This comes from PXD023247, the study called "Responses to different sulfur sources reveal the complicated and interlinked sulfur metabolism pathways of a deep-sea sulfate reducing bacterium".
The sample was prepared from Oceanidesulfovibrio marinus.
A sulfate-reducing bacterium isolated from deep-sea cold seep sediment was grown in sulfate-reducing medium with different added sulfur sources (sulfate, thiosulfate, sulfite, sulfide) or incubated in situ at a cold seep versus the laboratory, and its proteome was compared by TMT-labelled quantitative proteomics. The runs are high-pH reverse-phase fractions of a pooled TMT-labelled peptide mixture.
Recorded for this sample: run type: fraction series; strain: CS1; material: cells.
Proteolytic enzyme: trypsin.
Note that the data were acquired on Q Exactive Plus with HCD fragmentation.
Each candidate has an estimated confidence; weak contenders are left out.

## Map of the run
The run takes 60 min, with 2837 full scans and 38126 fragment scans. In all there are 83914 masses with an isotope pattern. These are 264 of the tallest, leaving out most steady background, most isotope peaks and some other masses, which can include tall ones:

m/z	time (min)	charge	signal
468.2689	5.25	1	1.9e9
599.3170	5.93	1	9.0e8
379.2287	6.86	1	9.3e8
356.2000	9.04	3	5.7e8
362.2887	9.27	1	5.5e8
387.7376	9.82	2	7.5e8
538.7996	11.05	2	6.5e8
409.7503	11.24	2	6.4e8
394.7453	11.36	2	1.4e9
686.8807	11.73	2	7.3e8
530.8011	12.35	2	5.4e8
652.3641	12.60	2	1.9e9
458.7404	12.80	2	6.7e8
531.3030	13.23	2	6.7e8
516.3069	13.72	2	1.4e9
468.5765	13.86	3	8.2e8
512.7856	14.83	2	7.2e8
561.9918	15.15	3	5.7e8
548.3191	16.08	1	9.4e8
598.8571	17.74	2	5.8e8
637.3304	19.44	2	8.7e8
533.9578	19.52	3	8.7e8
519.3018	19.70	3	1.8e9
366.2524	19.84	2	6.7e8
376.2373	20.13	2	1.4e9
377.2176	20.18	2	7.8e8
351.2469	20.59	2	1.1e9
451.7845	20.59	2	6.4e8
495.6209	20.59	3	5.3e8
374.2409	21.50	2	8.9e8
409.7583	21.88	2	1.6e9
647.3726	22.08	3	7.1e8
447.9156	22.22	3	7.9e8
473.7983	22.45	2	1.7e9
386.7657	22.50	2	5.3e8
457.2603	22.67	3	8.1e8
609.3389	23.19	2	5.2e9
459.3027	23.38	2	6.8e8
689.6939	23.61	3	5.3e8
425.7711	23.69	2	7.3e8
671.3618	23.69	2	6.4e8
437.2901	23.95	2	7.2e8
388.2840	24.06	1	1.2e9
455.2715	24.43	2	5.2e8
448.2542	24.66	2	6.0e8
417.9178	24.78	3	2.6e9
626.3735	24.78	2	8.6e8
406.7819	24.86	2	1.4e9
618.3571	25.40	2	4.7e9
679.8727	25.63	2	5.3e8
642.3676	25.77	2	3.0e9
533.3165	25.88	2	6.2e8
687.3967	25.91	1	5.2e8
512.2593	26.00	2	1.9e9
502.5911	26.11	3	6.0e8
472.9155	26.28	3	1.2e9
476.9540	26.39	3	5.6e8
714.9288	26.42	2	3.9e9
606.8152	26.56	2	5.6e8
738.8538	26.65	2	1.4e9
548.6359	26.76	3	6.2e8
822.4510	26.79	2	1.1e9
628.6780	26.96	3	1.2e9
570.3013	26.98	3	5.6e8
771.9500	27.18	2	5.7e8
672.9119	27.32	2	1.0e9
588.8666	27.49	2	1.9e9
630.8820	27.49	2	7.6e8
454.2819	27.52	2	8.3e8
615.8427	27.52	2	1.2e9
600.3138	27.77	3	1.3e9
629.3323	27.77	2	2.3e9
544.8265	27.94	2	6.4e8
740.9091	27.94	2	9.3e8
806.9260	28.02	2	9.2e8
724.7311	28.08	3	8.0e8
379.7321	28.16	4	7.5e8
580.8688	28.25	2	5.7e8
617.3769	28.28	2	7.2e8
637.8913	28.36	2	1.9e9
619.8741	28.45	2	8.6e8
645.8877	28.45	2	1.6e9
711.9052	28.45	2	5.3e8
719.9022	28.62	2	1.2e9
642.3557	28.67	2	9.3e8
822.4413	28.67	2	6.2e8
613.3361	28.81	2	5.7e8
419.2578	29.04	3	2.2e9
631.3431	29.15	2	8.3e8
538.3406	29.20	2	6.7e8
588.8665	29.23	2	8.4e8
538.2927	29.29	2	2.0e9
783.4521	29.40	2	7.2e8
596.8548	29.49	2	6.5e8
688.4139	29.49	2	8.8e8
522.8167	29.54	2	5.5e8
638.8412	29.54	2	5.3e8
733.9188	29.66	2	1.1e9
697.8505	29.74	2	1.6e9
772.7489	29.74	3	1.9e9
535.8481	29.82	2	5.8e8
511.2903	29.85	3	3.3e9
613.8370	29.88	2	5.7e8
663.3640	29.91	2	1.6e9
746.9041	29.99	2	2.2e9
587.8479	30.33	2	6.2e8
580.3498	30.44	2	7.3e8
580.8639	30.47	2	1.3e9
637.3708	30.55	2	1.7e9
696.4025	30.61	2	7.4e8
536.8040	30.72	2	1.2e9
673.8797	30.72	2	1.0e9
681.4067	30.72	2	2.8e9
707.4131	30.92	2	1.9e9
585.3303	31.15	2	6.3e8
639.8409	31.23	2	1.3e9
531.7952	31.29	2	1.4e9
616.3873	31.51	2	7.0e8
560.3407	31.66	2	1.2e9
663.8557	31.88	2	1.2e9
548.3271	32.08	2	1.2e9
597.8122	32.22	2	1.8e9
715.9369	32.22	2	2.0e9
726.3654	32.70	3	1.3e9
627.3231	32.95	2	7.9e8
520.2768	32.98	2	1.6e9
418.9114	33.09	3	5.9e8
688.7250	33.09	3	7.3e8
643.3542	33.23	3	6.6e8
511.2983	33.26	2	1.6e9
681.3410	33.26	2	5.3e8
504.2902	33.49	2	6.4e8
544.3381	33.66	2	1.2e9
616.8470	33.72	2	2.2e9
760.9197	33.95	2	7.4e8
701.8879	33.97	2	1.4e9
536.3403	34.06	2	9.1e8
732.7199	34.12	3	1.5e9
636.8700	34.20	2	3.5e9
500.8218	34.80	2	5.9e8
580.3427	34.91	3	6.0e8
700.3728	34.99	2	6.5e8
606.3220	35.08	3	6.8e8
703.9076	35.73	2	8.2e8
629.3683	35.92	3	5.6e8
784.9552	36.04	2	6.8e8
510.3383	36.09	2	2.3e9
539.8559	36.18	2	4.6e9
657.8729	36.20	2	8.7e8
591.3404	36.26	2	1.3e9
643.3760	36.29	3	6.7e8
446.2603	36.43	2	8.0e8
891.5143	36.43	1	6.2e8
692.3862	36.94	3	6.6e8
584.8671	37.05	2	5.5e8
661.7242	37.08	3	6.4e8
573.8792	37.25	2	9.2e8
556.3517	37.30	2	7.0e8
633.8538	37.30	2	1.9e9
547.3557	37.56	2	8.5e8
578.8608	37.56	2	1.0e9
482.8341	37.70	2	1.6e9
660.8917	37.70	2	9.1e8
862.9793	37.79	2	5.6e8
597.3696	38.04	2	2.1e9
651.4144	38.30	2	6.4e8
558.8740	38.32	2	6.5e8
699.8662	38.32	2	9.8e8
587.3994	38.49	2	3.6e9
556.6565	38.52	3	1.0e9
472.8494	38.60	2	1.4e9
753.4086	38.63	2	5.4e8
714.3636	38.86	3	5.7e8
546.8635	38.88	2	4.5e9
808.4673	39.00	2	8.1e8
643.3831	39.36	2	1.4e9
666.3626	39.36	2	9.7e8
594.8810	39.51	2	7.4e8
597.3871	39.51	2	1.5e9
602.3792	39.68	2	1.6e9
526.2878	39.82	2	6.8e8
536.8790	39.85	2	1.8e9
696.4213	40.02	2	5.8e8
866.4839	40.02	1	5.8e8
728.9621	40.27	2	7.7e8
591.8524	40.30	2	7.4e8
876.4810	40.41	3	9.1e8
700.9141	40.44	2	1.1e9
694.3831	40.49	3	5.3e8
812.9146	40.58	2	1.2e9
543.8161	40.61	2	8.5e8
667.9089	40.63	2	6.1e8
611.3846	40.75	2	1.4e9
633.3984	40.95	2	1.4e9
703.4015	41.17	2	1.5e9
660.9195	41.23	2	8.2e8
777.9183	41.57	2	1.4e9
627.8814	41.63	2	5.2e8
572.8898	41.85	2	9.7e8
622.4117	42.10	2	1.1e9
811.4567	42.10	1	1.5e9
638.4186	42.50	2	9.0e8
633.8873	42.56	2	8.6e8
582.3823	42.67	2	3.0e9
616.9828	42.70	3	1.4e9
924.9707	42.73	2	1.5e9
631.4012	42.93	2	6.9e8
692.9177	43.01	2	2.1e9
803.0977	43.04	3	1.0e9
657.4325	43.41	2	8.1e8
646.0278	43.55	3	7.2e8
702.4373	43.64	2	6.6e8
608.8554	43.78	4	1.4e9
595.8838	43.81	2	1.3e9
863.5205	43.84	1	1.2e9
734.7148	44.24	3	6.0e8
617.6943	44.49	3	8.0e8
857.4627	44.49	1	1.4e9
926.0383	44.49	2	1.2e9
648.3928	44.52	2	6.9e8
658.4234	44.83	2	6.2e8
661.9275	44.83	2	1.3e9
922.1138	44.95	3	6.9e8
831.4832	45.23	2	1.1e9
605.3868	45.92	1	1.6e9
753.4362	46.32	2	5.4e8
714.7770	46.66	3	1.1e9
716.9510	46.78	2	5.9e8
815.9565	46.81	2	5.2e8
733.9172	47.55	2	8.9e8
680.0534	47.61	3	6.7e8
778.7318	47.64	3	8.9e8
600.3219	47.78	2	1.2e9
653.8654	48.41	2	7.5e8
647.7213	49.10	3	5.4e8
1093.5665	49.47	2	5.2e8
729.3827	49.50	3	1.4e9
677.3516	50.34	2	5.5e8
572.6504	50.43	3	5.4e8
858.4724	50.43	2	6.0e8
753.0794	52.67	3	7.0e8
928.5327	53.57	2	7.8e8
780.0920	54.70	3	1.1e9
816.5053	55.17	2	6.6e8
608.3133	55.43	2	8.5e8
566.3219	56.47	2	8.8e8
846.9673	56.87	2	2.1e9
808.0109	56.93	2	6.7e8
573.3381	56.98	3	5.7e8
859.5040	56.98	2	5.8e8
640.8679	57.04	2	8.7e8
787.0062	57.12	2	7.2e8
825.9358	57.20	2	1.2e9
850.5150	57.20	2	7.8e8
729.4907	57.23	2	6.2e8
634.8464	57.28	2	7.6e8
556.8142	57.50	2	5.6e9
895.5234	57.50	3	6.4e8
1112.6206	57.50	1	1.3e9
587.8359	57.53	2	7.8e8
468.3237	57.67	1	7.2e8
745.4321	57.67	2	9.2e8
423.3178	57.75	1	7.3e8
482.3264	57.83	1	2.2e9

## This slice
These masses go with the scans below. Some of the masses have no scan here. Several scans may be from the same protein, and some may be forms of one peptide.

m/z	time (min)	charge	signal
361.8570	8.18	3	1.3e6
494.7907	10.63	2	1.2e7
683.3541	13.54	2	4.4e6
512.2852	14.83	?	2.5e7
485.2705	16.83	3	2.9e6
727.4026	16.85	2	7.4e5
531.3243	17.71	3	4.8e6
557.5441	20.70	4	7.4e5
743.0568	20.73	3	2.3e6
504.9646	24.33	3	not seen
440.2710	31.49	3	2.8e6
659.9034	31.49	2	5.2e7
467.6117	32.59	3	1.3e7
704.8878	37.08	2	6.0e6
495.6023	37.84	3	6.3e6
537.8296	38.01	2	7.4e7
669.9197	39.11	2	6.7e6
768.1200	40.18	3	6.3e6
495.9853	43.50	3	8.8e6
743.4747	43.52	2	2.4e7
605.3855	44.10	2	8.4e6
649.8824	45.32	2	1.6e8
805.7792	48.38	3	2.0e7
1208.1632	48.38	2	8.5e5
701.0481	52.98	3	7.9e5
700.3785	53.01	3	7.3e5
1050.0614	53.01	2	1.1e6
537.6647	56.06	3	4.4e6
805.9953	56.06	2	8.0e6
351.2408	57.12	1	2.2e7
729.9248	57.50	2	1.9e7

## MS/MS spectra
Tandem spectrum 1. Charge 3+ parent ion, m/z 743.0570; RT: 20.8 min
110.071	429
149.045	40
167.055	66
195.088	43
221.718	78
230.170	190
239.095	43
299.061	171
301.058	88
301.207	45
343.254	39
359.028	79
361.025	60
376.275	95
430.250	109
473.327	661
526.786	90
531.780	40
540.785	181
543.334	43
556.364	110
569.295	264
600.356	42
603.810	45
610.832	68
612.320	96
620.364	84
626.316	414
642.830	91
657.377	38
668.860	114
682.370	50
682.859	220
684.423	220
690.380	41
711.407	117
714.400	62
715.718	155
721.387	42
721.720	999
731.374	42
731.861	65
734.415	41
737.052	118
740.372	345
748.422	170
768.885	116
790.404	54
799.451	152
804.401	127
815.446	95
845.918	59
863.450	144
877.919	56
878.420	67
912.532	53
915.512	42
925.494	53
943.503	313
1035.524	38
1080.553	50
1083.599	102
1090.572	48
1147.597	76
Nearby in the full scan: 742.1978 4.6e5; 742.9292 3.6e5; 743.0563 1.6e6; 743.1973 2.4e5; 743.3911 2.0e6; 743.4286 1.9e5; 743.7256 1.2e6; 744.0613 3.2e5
Annotation:
  110.071 immonium H
  195.088 internal HG
  230.170 tag ion
  301.207 b1
  376.275 y1
  430.250 b2
  473.327 y2
  531.780 b9-H2O++
  540.785 b9++
  543.334 b3
  556.364 y3-CH4SO
  569.295 b10++
  600.356 b4
  610.832 y10-CH4SO++
  620.364 y3
  626.316 b11++
  642.830 y10++
  657.377 b5
  682.859 b12++
  684.423 y5-CH4SO
  714.400 b6
  721.720 precursor-CH4SO+++
  731.374 b13-H2O++
  731.861 b13-NH3++
  737.052 precursor-H2O+++
  740.372 b13++
  748.422 y5
  768.885 b14++
  799.451 y6-CH4SO
  804.401 b15++
  815.446 b7
  863.450 y6
  877.919 b16++
  878.420 b16++ iso1
  912.532 y7-CH4SO
  915.512 a8
  925.494 b8-H2O
  943.503 b8
  1080.553 b9
  1083.599 y9-CH4SO
  1090.572 y8
  1147.597 y9
Peptide: (tmt)-AELGGGTQHGNLDGAM(ox)PK(tmt)
Est. probability: 0.99
Protein: Uncharacterized protein (DQK91_16265, A0A6P1ZH86)

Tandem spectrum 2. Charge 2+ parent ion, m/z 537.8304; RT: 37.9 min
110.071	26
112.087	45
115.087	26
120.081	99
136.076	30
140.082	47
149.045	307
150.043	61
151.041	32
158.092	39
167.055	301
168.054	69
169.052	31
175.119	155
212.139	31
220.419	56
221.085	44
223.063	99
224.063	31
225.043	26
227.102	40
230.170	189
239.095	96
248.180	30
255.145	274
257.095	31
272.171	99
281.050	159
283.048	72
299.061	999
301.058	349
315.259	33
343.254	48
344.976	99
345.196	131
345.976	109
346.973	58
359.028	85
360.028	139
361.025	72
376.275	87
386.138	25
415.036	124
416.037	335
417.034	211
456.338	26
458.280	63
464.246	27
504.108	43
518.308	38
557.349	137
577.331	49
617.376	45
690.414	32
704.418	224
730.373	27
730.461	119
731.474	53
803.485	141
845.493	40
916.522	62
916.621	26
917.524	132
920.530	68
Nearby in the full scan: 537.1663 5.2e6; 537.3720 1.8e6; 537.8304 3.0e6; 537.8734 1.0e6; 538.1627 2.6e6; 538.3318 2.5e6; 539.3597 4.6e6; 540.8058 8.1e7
Annotation:
  112.087 immonium R-NH3
  120.081 immonium F
  158.092 y1-NH3
  175.119 y1
  230.170 tag ion
  255.145 y2-NH3
  272.171 y2
  345.196 b1
  458.280 b2
  518.308 y4
  557.349 b3
  617.376 y5
  704.418 b4
  730.461 y6
  803.485 b5
Peptide: (tmt)-DIVFVPR
Est. probability: 0.99
Protein: Uncharacterized protein (DQK91_16265, A0A6P1ZH86)

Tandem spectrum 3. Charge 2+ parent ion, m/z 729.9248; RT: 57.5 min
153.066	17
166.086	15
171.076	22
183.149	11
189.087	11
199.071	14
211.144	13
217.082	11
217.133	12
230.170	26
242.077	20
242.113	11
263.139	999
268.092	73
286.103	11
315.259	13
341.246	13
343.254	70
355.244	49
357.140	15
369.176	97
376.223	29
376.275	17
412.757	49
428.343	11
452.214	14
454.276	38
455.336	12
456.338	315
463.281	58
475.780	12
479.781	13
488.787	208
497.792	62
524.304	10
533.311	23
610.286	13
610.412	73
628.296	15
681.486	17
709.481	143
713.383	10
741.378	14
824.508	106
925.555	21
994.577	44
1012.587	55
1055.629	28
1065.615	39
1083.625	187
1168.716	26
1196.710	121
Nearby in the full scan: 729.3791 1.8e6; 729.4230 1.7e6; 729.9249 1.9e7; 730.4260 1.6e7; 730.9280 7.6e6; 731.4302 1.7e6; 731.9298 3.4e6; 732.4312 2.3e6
Annotation:
  166.086 y1
  171.076 internal TS-H2O
  183.149 internal LP-CO
  189.087 internal TS
  199.071 internal DT-H2O
  211.144 internal LP
  217.082 internal DT
  230.170 tag ion
  263.139 y2
  315.259 a1
  343.254 b1
  369.176 internal PGVD
  376.223 y3
  428.343 a2
  456.338 b2
  610.412 b4
  681.486 a5
  709.481 b5
  824.508 b6
  925.555 b7
  994.577 b8-H2O
  1012.587 b8
  1055.629 a9
  1065.615 b9-H2O
  1083.625 b9
  1168.716 a10
  1196.710 b10
Peptide: (tmt)-LLPGVDTSALPF
Est. probability: 0.99
Protein: DNA ligase (ligA, A0ABX6ND56)

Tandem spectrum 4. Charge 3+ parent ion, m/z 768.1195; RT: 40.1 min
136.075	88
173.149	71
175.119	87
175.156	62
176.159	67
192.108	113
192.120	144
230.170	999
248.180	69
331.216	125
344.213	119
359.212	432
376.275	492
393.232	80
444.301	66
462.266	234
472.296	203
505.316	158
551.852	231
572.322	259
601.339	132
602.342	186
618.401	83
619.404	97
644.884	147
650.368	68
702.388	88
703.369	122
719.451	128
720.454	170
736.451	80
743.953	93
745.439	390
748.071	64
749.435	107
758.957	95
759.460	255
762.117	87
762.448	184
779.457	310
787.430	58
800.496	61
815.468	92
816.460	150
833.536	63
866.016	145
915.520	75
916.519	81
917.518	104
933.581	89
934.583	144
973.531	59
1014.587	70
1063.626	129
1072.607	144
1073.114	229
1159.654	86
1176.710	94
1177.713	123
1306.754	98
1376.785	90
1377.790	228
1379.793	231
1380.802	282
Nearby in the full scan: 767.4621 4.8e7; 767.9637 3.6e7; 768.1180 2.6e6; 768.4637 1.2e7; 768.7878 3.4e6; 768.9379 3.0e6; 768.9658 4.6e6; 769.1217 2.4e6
Annotation:
  230.170 tag ion
  344.213 b1
  376.275 y1
  551.852 y6++
  572.322 b3
  644.884 y8++
  703.369 b4
  743.953 y10++
  745.439 y5
  762.117 precursor-H2O+++
  762.448 precursor-NH3+++
  779.457 b10++
  800.496 y11++
  866.016 y12++
  915.520 b6
  1014.587 b7
Peptide: (tmt)-NLDMIVVGEK(tmt)PGQSK(tmt)
Est. probability: 0.99
Protein: DNA ligase (ligA, A0ABX6ND56)
Likely co-fragmented peptide: (tmt)-EIETLTLEK(tmt), charge 2, m/z 767.46; its peaks: b2 472.296, y2 505.316, b3 601.339, y3 618.401, b4 702.388, y4 719.451, b5 815.468, b6 916.519, y6 933.581

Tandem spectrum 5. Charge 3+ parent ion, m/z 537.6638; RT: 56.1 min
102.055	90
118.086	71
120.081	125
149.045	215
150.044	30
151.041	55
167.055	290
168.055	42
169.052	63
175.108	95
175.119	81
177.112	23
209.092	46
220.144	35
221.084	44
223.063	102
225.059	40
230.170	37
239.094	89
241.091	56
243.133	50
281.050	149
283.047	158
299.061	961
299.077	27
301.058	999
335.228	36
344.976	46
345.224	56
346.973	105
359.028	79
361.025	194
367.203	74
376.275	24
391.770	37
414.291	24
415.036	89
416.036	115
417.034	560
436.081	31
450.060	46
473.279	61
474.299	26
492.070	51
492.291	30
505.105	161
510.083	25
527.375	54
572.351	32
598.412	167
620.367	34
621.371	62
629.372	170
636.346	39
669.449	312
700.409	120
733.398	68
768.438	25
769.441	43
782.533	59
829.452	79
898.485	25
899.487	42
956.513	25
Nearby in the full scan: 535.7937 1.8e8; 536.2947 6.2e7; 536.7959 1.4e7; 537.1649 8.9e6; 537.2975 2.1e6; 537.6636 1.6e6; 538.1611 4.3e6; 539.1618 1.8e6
Annotation:
  102.055 immonium E
  175.119 y1
  230.170 tag ion
  345.224 y3
  414.291 b2
  473.279 y4
  527.375 b3
  572.351 y5
  598.412 b4
  629.372 y6
  669.449 b5
  700.409 y7
  782.533 b6
  829.452 y8
Peptide: (tmt)-LALAALEAGVQGLR
Est. probability: 0.99
Protein: 4-hydroxy-3-methylbut-2-en-1-yl diphosphate synthase (flavodoxin) (ispG, A0A6M4XEH2)

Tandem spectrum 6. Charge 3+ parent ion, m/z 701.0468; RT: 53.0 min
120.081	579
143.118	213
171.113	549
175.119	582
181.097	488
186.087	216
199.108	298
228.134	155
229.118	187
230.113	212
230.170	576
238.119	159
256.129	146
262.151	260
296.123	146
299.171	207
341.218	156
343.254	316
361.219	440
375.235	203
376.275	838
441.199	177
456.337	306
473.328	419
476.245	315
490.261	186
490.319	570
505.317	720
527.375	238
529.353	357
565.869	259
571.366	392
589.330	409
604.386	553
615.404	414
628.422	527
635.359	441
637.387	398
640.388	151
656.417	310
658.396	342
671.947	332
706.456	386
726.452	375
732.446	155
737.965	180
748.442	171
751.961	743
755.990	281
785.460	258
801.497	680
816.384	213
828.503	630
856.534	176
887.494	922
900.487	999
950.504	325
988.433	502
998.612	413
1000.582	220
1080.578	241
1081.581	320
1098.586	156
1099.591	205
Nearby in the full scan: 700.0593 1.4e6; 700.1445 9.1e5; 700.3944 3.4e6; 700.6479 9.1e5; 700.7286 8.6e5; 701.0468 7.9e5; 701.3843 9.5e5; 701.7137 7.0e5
Annotation:
  175.119 y1
  230.170 tag ion
  262.151 y2
  343.254 b1
  375.235 y3
  456.337 b2
  490.261 y4
  571.366 b3
  640.388 b4-H2O
  658.396 b4
  816.384 y7
  828.503 b6
  988.433 y9
  998.612 b8
Peptide: (tmt)-LLN(deam)SIGLGLGDNPDDLSR as its M+2 isotope
Est. probability: 0.75
Protein: Uncharacterized protein (DQK91_16265, A0A6P1ZH86), if the peptide is right

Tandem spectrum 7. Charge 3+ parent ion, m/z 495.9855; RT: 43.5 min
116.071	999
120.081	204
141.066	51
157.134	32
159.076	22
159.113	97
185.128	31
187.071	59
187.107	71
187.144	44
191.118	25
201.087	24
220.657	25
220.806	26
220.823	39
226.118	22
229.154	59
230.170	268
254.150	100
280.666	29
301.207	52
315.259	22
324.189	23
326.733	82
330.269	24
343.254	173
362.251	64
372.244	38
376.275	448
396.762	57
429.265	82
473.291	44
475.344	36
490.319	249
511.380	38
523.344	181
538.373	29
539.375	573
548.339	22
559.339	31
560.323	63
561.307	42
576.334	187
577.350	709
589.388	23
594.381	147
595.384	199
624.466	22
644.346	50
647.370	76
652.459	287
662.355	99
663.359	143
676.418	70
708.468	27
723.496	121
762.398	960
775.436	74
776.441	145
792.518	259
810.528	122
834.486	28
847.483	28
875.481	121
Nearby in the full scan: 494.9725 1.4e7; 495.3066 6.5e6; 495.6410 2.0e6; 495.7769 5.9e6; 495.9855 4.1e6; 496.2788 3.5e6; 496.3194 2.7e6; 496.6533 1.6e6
Annotation:
  230.170 tag ion
  280.666 y3-NH3++
  315.259 a1
  343.254 b1
  376.275 y1
  473.291 y2-NH3
  490.319 y2
  511.380 a3
  539.375 b3
  559.339 y3-H2O
  560.323 y3-NH3
  577.350 y3
  624.466 a4
  652.459 b4
  676.418 y4
  723.496 b5
  792.518 b6-H2O
  810.528 b6
  834.486 y6
Peptide: (tmt)-LPVIASVSNK(tmt)
Est. probability: 0.99
Protein: Uncharacterized protein (DQK91_16265, A0A6P1ZH86)
Likely co-fragmented peptide: (tmt)-TTETLIAFK(tmt), charge 3, m/z 494.64; its peaks: y2 523.344, b3 561.307, y3 594.381, b4 662.355, b5 775.436

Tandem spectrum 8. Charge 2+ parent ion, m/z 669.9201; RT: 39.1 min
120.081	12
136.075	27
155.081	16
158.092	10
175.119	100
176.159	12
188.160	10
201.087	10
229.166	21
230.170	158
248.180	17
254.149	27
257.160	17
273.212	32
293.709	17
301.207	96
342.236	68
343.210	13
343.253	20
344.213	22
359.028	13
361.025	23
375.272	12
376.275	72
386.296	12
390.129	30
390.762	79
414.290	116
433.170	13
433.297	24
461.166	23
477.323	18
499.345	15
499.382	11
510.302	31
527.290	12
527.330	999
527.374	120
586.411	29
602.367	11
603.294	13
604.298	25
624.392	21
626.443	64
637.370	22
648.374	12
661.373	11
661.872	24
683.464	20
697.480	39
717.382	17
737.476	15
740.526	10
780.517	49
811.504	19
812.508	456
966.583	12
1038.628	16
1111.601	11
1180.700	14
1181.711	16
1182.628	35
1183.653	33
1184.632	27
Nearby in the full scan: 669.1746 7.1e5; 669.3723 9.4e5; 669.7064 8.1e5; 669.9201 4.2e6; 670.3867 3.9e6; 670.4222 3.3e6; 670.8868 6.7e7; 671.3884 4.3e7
Annotation:
  155.081 internal PG
  158.092 y1-NH3
  175.119 y1
  230.170 tag ion
  254.149 internal PGV
  257.160 y2-NH3
  273.212 a1
  301.207 b1
  386.296 a2
  414.290 b2
  499.382 a3
  510.302 y5-NH3
  527.330 y5
  527.374 b3
  626.443 b4
  697.480 b5
  812.508 b6
  966.583 b8
  1038.628 y10
Peptide: (tmt)-ALIVADPGVVR
Est. probability: 0.99
Protein: U32 family peptidase (E8L03_17250, A0ABX6NNW9)

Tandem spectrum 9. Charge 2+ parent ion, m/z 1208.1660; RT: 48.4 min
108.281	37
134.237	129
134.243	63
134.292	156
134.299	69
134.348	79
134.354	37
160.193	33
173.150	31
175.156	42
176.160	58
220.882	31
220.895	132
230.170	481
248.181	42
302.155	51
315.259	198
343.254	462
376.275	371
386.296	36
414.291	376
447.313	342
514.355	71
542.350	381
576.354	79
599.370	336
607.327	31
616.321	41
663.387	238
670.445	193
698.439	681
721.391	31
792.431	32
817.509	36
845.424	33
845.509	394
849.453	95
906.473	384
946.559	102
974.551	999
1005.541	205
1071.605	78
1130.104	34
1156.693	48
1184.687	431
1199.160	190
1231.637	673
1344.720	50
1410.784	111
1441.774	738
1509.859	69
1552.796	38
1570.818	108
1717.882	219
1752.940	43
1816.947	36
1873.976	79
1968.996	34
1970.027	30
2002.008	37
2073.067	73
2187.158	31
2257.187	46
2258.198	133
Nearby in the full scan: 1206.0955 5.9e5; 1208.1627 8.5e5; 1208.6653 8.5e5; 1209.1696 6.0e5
Annotation:
  230.170 tag ion
  315.259 a1
  343.254 b1
  376.275 y1
  386.296 a2
  414.291 b2
  447.313 y2
  514.355 a3
  542.350 b3
  576.354 y3
  599.370 b4
  616.321 y10++
  663.387 y4
  670.445 a5
  698.439 b5
  721.391 y12++
  792.431 y5
  817.509 a6
  845.509 b6
  849.453 y6
  906.473 y7
  946.559 a7
  974.551 b7
  1005.541 y8
  1071.605 b8
  1156.693 a9
  1184.687 b9
  1199.160 precursor-H2O++
  1231.637 y10
  1344.720 y11
  1410.784 b11
  1441.774 y12
  1509.859 b12
  1552.796 y13-H2O
  1570.818 y13
  1717.882 y14
  1752.940 b15
  1816.947 y15
  1873.976 y16
  1968.996 b17
  2073.067 y18
Peptide: (tmt)-IAQGVFEPLPEVGGESEAK(tmt)
Est. probability: 0.99
Protein: histidine kinase (DQK91_15440, A0A6P1ZDD7)

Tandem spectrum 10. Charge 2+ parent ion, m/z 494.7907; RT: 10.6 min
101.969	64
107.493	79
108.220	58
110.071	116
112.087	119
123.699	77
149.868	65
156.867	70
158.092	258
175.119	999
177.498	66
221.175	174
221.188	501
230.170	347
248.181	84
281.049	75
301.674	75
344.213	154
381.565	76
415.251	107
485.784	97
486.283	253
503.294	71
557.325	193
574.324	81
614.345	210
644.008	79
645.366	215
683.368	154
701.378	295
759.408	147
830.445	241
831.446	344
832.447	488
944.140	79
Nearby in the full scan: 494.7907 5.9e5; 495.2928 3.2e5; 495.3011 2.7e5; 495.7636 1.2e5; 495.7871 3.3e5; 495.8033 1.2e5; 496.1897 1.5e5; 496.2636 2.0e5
Annotation:
  112.087 immonium R-NH3
  158.092 y1-NH3
  175.119 y1
  230.170 tag ion
  344.213 b1
  415.251 b2
  485.784 precursor-H2O++
  486.283 b3
  503.294 y5
  557.325 b4
  614.345 b5
  645.366 y7
  683.368 b6-H2O
  701.378 b6
Peptide: (tmt)-NAAAGSLR
Est. probability: 0.99
Protein: DNA ligase (ligA, A0ABX6ND56)

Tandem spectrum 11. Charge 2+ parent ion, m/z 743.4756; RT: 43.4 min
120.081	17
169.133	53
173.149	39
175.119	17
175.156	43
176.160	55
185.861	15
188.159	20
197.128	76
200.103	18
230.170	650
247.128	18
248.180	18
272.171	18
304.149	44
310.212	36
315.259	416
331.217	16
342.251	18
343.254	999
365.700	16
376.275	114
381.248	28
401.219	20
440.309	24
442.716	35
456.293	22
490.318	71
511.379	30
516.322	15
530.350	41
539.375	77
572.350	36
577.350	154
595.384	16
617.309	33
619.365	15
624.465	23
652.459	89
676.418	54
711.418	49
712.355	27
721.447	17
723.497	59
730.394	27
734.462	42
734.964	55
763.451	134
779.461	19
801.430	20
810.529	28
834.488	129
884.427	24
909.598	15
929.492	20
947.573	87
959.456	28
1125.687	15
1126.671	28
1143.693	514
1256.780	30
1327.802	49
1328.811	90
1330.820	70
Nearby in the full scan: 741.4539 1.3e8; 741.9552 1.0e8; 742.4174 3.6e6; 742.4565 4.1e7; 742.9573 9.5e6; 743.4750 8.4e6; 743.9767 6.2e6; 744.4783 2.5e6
Same neutral mass as scan 7, at another charge and at about the same time. The peaks in common include that scan's b4, b5, b6, y1, y2, y3, y4 and y6.
Annotation:
  169.133 internal PV-CO
  197.128 internal PV
  230.170 tag ion
  310.212 internal PVI
  315.259 a1
  343.254 b1
  376.275 y1
  381.248 internal PVIA
  440.309 b2
  490.318 y2
  511.379 a3
  539.375 b3
  572.350 y9++
  577.350 y3
  624.465 a4
  652.459 b4
  676.418 y4
  723.497 b5
  734.462 precursor-H2O++
  734.964 precursor-NH3++
  763.451 y5
  810.529 b6
  834.488 y6
  909.598 b7
  947.573 y7
  1125.687 y9-H2O
  1126.671 y9-NH3
  1143.693 y9
Peptide: (tmt)-LPVIASVSNK(tmt)
Est. probability: 0.99
Protein: Uncharacterized protein (DQK91_16265, A0A6P1ZH86)

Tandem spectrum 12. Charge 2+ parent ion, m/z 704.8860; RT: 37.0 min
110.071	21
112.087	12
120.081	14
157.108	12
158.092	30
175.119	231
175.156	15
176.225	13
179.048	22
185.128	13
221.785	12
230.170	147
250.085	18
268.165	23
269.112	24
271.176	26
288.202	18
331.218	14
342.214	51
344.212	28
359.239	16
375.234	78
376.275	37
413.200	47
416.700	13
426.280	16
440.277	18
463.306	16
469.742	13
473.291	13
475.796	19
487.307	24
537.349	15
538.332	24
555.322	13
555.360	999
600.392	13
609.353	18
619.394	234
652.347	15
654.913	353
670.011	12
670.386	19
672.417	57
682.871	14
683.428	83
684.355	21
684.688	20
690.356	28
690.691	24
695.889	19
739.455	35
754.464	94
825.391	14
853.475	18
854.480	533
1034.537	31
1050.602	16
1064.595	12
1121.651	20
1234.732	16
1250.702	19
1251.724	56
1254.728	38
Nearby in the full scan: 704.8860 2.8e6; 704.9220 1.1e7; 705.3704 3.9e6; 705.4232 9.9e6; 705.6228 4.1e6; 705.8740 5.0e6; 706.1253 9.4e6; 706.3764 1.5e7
Annotation:
  112.087 immonium R-NH3
  157.108 y1-H2O
  158.092 y1-NH3
  175.119 y1
  230.170 tag ion
  271.176 y2-NH3
  288.202 y2
  331.218 b1
  375.234 y3
  487.307 b3
  600.392 b4
  1034.537 b8
Peptide: (tmt)-TGVLSTMDSLR
Est. probability: 0.90
Protein: histidine kinase (DQK91_15440, A0A6P1ZDD7)

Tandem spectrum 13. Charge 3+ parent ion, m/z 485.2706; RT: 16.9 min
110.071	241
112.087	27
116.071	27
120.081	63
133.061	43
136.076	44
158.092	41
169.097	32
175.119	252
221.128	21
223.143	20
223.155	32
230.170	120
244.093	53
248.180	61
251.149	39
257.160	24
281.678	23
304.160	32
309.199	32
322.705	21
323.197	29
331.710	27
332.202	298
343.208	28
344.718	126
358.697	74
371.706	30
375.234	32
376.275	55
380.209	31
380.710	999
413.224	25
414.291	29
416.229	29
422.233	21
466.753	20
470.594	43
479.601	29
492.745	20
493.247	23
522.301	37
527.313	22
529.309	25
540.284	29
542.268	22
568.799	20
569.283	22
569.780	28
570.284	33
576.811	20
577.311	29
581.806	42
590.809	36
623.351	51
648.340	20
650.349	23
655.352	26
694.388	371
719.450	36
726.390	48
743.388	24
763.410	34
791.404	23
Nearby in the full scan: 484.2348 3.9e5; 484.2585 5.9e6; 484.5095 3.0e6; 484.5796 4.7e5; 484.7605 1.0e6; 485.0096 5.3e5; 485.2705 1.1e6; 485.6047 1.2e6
Annotation:
  112.087 immonium R-NH3
  120.081 immonium F
  158.092 y1-NH3
  175.119 y1
  230.170 tag ion
  257.160 y2-NH3
  304.160 y8+++
  323.197 b4++
  371.706 b5-H2O++
  375.234 y3
  380.710 b5++
  416.229 b6++
  466.753 b7++
  522.301 y4
  527.313 b3-NH3
  540.284 b8++
  581.806 b9-H2O++
  590.809 b9++
  623.351 y5
  694.388 y6
  743.388 b5-NH3
  791.404 y7-H2O
Peptide: (tmt)-RGTTN(deam)ATFTVR
Est. probability: 0.98
Protein: Large ribosomal subunit protein bL19 (rplS, A0A6P1ZKP1)

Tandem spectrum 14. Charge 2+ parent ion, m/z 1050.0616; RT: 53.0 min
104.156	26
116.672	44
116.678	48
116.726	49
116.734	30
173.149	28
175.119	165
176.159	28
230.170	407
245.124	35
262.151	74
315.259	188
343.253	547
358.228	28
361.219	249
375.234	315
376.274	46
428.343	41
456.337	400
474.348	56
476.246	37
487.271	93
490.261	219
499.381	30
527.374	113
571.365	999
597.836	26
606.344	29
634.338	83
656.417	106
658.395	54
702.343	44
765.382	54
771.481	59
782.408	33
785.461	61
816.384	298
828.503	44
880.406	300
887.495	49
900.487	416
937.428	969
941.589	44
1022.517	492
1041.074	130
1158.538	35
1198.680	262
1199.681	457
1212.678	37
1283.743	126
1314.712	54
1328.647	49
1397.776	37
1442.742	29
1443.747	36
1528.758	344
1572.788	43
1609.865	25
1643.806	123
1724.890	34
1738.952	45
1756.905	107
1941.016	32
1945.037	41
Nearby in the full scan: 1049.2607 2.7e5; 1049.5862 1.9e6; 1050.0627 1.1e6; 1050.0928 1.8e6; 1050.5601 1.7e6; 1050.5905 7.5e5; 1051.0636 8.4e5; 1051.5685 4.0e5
Annotation:
  175.119 y1
  230.170 tag ion
  245.124 y2-NH3
  262.151 y2
  315.259 a1
  343.253 b1
  375.234 y3
  428.343 a2
  456.337 b2
  490.261 y4
  571.365 b3
  658.395 b4
  702.343 y6
  771.481 b5
  816.384 y7
  828.503 b6
  941.589 b7
  1158.538 y11
  1283.743 b11
  1328.647 y13
  1397.776 b12
  1528.758 y15
  1609.865 b14
  1724.890 b15
Peptide: (tmt)-LLN(deam)SIGLGLGDNPDDLSR
Est. probability: 0.99
Protein: Uncharacterized protein (DQK91_16265, A0A6P1ZH86)

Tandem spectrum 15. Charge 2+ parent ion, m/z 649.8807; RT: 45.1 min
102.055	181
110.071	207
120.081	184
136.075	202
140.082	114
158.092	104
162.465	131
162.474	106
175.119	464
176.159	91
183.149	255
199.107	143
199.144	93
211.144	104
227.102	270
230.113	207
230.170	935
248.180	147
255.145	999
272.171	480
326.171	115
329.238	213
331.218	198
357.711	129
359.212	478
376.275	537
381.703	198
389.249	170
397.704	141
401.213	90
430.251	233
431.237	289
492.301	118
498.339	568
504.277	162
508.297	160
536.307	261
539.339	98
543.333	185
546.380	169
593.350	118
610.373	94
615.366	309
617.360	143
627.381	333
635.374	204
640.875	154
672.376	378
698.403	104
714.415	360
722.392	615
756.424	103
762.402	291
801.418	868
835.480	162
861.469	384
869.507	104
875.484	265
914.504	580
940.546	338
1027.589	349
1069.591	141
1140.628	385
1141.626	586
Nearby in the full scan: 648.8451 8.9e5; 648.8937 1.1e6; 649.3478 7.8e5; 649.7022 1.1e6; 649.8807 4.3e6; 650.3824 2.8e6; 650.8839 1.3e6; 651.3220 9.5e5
Annotation:
  102.055 immonium E
  158.092 y1-NH3
  175.119 y1
  183.149 internal LP-CO
  211.144 internal LP
  230.170 tag ion
  255.145 y2-NH3
  272.171 y2
  331.218 a1
  359.212 b1
  430.251 b2
  498.339 y4
  543.333 b3
  627.381 y5
  640.875 precursor-H2O++
  672.376 b4
  756.424 y6
  801.418 b5
  869.507 y7
  914.504 b6
  940.546 y8
  1027.589 b7
Peptide: (tmt)-EALEELLPR
Est. probability: 0.99
Protein: Uncharacterized protein (DQK91_16265, A0A6P1ZH86)
Likely co-fragmented peptide: (tmt)-TVNAM(ox)LPLPEVC(cam)K(tmt), charge 3, m/z 649.37; its peaks: y1 376.275, y2 536.307, b4 615.366, y3 635.374, b5 762.402, y5 861.469, b6 875.484

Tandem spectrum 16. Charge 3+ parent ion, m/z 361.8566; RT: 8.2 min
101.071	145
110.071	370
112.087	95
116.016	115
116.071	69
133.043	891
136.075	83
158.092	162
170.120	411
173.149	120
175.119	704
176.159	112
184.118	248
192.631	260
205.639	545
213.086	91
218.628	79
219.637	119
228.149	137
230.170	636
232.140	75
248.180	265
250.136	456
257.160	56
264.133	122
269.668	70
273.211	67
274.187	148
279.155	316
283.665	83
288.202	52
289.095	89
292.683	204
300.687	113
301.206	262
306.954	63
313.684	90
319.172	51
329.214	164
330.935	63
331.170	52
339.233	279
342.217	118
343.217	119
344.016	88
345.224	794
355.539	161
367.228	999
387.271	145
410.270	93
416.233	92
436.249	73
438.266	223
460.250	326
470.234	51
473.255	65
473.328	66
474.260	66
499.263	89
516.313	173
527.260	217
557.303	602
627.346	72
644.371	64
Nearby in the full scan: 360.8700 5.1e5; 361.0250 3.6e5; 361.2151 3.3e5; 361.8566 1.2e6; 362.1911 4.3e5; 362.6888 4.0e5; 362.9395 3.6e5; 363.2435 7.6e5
Annotation:
  110.071 immonium H
  112.087 immonium R-NH3
  133.043 immonium C(cam)
  158.092 y1-NH3
  175.119 y1
  184.118 b1++
  230.170 tag ion
  264.133 b2++
  279.155 y5++
  288.202 y2
  339.233 a1
  345.224 y3
  367.228 b1
  460.250 y4
  499.263 a2
  527.260 b2
  557.303 y5
Peptide: (tmt)-HC(cam)PN(deam)GLR
Est. probability: 0.99
Protein: Sensory/regulatory protein RpfC (DQK91_09540, A0A6P1ZGN2)

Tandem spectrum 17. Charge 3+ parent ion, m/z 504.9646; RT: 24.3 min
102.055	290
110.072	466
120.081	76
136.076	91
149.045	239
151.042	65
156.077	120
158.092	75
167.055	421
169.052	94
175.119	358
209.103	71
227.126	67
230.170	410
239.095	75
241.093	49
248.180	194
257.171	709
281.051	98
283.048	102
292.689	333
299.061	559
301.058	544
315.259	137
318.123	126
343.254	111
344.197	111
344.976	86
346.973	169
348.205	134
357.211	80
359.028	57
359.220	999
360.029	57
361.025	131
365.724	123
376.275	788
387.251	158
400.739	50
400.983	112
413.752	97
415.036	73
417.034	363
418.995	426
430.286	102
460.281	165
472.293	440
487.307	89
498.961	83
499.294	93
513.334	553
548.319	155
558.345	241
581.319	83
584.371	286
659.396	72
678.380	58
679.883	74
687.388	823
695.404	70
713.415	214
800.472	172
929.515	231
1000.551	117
Annotation:
  102.055 immonium E
  110.072 immonium H
  209.103 internal AH
  230.170 tag ion
  257.171 y2++
  292.689 y3++
  315.259 a1
  343.254 b1
  348.205 y4-H2O++
  357.211 y4++
  376.275 y1
  413.752 y5++
  430.286 b2
  498.961 precursor-H2O+++
  499.294 precursor-H2O+++ iso1
  513.334 y2
  558.345 b3
  584.371 y3
  659.396 a4
  687.388 b4
  695.404 y4-H2O
  713.415 y4
  800.472 b5
  929.515 b6
  1000.551 b7
Peptide: (tmt)-LSQEIEAHK(tmt)
Est. probability: 0.99
Protein: Sensory/regulatory protein RpfC (DQK91_09540, A0A6P1ZGN2)

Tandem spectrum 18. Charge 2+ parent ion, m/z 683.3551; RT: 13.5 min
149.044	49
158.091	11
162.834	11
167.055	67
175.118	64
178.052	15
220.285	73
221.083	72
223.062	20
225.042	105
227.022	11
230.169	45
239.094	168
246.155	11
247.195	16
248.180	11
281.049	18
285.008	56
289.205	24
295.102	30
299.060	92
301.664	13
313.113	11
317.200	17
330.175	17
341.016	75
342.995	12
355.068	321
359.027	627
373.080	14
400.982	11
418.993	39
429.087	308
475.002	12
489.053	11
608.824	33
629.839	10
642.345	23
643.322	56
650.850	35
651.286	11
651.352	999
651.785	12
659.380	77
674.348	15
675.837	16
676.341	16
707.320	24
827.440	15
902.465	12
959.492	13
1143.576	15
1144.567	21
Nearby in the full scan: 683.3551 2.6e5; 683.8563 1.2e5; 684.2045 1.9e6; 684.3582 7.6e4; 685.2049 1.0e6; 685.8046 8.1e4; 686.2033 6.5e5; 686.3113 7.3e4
Annotation:
  158.091 y1-NH3
  175.118 y1
  230.169 tag ion
  246.155 y2
  289.205 a1
  317.200 b1
  330.175 y3-NH3
  643.322 b4-CH4SO
  651.352 precursor-CH4SO++
  659.380 y7
  674.348 precursor-H2O++
  707.320 b4
  827.440 b6-CH4SO
  902.465 y9
Peptide: (tmt)-SM(ox)QDALGATAR
Est. probability: 0.90
Protein: DNA ligase (ligA, A0ABX6ND56)

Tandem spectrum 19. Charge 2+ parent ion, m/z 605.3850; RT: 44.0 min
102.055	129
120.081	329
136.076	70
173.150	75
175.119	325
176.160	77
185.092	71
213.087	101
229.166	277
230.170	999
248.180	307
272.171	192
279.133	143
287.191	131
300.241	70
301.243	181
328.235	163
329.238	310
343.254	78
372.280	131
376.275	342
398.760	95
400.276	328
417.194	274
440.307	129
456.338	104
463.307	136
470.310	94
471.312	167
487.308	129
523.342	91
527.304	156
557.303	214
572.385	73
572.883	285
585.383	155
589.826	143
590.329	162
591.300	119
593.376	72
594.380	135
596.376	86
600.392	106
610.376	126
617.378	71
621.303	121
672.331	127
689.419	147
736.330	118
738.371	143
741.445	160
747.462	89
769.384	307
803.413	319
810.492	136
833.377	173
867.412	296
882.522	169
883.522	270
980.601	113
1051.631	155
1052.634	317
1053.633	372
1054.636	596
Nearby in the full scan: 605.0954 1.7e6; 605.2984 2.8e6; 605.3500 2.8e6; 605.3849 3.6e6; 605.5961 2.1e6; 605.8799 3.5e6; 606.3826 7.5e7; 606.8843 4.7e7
Annotation:
  120.081 immonium F
  230.170 tag ion
  287.191 b1
  372.280 a2
  376.275 y1
  400.276 b2
  463.307 y2
  487.308 b3
  596.376 precursor-H2O++
  600.392 b4
  610.376 y3
  747.462 b5
  810.492 y5
Peptide: (tmt)-GLSLFSK(tmt)
Est. probability: 0.99
Protein: Sensory/regulatory protein RpfC (DQK91_09540, A0A6P1ZGN2)
Likely co-fragmented peptide: (tmt)-M(ox)VDFEIPDAM(ox)LDR, charge 3, m/z 604.96; its peaks: y1 175.119, b3 591.300, y5 621.303, y6 736.330, b4 738.371, y7 833.377, b5 867.412

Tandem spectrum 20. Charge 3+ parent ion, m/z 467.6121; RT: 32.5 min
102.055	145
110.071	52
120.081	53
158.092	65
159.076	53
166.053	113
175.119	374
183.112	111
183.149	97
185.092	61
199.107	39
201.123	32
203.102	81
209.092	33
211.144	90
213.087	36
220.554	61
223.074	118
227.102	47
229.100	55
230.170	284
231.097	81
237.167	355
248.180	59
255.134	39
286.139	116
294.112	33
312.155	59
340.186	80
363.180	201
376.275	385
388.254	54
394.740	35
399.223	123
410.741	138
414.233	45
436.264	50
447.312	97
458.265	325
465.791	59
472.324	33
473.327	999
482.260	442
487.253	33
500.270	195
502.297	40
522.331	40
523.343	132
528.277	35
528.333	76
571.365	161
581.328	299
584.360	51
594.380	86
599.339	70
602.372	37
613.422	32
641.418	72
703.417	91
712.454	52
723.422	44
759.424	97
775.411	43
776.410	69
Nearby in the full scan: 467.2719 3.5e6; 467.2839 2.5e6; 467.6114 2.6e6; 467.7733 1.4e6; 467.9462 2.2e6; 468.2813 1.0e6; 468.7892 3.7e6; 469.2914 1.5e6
Annotation: none made
Peptide: not identified

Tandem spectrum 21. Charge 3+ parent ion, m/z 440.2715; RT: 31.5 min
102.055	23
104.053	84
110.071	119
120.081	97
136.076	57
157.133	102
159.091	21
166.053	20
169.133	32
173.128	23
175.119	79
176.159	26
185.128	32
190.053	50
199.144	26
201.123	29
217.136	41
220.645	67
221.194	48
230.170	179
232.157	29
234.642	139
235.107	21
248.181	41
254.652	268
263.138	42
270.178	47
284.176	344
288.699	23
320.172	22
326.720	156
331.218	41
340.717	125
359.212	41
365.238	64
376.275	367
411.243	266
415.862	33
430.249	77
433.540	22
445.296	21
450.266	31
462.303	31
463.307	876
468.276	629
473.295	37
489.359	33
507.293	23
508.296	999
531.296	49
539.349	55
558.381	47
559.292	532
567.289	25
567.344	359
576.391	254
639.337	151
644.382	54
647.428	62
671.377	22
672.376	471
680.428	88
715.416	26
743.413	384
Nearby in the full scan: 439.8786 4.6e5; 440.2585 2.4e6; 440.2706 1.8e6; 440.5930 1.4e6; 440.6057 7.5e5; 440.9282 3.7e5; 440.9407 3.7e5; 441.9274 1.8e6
Annotation:
  102.055 immonium E
  230.170 tag ion
  232.157 y2++
  288.699 y3++
  331.218 a1
  359.212 b1
  376.275 y1
  430.249 b2
  445.296 y2-H2O
  463.307 y2
  531.296 a3
  558.381 y3-H2O
  559.292 b3
  576.391 y3
  644.382 a4
  647.428 y4
  672.376 b4
  715.416 a5
  743.413 b5
Peptide: (tmt)-EAELALSK(tmt)
Est. probability: 0.99
Protein: Uncharacterized protein (DQK91_16265, A0A6P1ZH86)

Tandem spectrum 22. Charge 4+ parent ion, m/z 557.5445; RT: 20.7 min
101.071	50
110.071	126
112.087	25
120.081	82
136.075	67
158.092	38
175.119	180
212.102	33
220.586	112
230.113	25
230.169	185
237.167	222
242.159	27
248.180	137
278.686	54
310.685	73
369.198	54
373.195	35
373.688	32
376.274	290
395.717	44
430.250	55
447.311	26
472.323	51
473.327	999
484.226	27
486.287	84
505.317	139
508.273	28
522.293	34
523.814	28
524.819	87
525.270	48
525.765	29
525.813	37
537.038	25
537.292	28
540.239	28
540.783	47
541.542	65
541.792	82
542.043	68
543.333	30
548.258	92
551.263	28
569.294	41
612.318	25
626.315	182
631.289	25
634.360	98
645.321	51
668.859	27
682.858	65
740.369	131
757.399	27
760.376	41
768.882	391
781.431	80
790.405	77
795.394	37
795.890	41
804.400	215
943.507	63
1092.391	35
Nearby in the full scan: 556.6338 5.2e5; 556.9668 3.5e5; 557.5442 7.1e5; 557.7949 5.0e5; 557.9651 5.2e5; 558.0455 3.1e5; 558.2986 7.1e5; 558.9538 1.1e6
The same neutral mass as scan 1, at another charge and at about the same time. Recurring here: that scan's b10++, b11++, b12++, b13++, b14++, b15++, y1 and y2.
Annotation:
  101.071 immonium Q
  110.071 immonium H
  212.102 internal TQ-H2O
  230.113 internal TQ
  230.169 tag ion
  237.167 y2++
  278.686 y3-CH4SO++
  310.685 y3++
  376.274 y1
  430.250 b2
  473.327 y2
  540.783 b9++
  541.542 precursor-CH4SO++++
  541.792 precursor-CH4SO++++ iso1
  542.043 precursor-CH4SO++++ iso2
  543.333 b3
  569.294 b10++
  626.315 b11++
  682.858 b12++
  740.369 b13++
  760.376 b14-NH3++
  768.882 b14++
  795.394 b15-H2O++
  795.890 b15-NH3++
  804.400 b15++
  943.507 b8
Peptide: (tmt)-AELGGGTQHGNLDGAM(ox)PK(tmt)
Est. probability: 0.99
Protein: Uncharacterized protein (DQK91_16265, A0A6P1ZH86)

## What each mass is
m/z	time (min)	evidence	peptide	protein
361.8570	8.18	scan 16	(tmt)-HC(cam)PN(deam)GLR	Sensory/regulatory protein RpfC (A0A6P1ZGN2)
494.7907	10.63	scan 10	(tmt)-NAAAGSLR	ligA
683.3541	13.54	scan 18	(tmt)-SM(ox)QDALGATAR	ligA
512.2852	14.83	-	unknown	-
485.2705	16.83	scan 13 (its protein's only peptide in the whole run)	(tmt)-RGTTN(deam)ATFTVR	rplS (rests on one peptide)
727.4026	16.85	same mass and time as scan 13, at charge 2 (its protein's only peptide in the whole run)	(tmt)-RGTTN(deam)ATFTVR	rplS (rests on one peptide)
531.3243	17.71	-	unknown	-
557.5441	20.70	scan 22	(tmt)-AELGGGTQHGNLDGAM(ox)PK(tmt)	Uncharacterized protein (A0A6P1ZH86)
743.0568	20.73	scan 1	(tmt)-AELGGGTQHGNLDGAM(ox)PK(tmt)	Uncharacterized protein (A0A6P1ZH86)
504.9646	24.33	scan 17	(tmt)-LSQEIEAHK(tmt)	Sensory/regulatory protein RpfC (A0A6P1ZGN2)
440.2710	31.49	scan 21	(tmt)-EAELALSK(tmt)	Uncharacterized protein (A0A6P1ZH86)
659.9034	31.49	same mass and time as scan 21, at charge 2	(tmt)-EAELALSK(tmt)	Uncharacterized protein (A0A6P1ZH86)
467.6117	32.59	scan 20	unknown	-
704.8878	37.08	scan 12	(tmt)-TGVLSTMDSLR	histidine kinase (A0A6P1ZDD7)
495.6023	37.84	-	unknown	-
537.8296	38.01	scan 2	(tmt)-DIVFVPR	Uncharacterized protein (A0A6P1ZH86)
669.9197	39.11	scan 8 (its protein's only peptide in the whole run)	(tmt)-ALIVADPGVVR	U32 family peptidase (A0ABX6NNW9) (rests on one peptide)
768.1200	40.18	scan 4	(tmt)-NLDMIVVGEK(tmt)PGQSK(tmt)	ligA
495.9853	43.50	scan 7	(tmt)-LPVIASVSNK(tmt)	Uncharacterized protein (A0A6P1ZH86)
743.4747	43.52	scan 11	(tmt)-LPVIASVSNK(tmt)	Uncharacterized protein (A0A6P1ZH86)
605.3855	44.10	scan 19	(tmt)-GLSLFSK(tmt)	Sensory/regulatory protein RpfC (A0A6P1ZGN2)
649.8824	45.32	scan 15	(tmt)-EALEELLPR	Uncharacterized protein (A0A6P1ZH86)
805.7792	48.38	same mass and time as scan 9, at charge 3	(tmt)-IAQGVFEPLPEVGGESEAK(tmt)	histidine kinase (A0A6P1ZDD7)
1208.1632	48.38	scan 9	(tmt)-IAQGVFEPLPEVGGESEAK(tmt)	histidine kinase (A0A6P1ZDD7)
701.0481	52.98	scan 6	(tmt)-LLN(deam)SIGLGLGDNPDDLSR as its M+2 isotope (uncertain)	Uncharacterized protein (A0A6P1ZH86), if the peptide is right
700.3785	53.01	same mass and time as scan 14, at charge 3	(tmt)-LLN(deam)SIGLGLGDNPDDLSR	Uncharacterized protein (A0A6P1ZH86)
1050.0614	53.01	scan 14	(tmt)-LLN(deam)SIGLGLGDNPDDLSR	Uncharacterized protein (A0A6P1ZH86)
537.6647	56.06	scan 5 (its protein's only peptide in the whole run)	(tmt)-LALAALEAGVQGLR	ispG (rests on one peptide)
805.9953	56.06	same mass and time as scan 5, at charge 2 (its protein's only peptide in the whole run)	(tmt)-LALAALEAGVQGLR	ispG (rests on one peptide)
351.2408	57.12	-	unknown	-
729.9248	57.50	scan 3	(tmt)-LLPGVDTSALPF	ligA

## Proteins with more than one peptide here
- Scans 1, 2, 7, 11, 14, 15, 21 and 22: 6 peptides of Uncharacterized protein (DQK91_16265, A0A6P1ZH86). These scans cover residues 236-242, 272-280, 393-410, 523-540, 614-621 and 778-787 of its 793 residues. Scan 6 may belong here too.
- Scans 3, 4, 10 and 18: 4 peptides of DNA ligase (ligA, A0ABX6ND56). These scans cover residues 107-118, 212-219, 311-321 and 659-673 of its 696 residues.
- Scans 9 and 12: 2 peptides of histidine kinase (DQK91_15440, A0A6P1ZDD7). These scans cover residues 100-110 and 210-228 of its 481 residues.
- Scans 16, 17 and 19: 3 peptides of Sensory/regulatory protein RpfC (DQK91_09540, A0A6P1ZGN2). These scans cover residues 88-94, 180-188 and 563-569 of its 841 residues.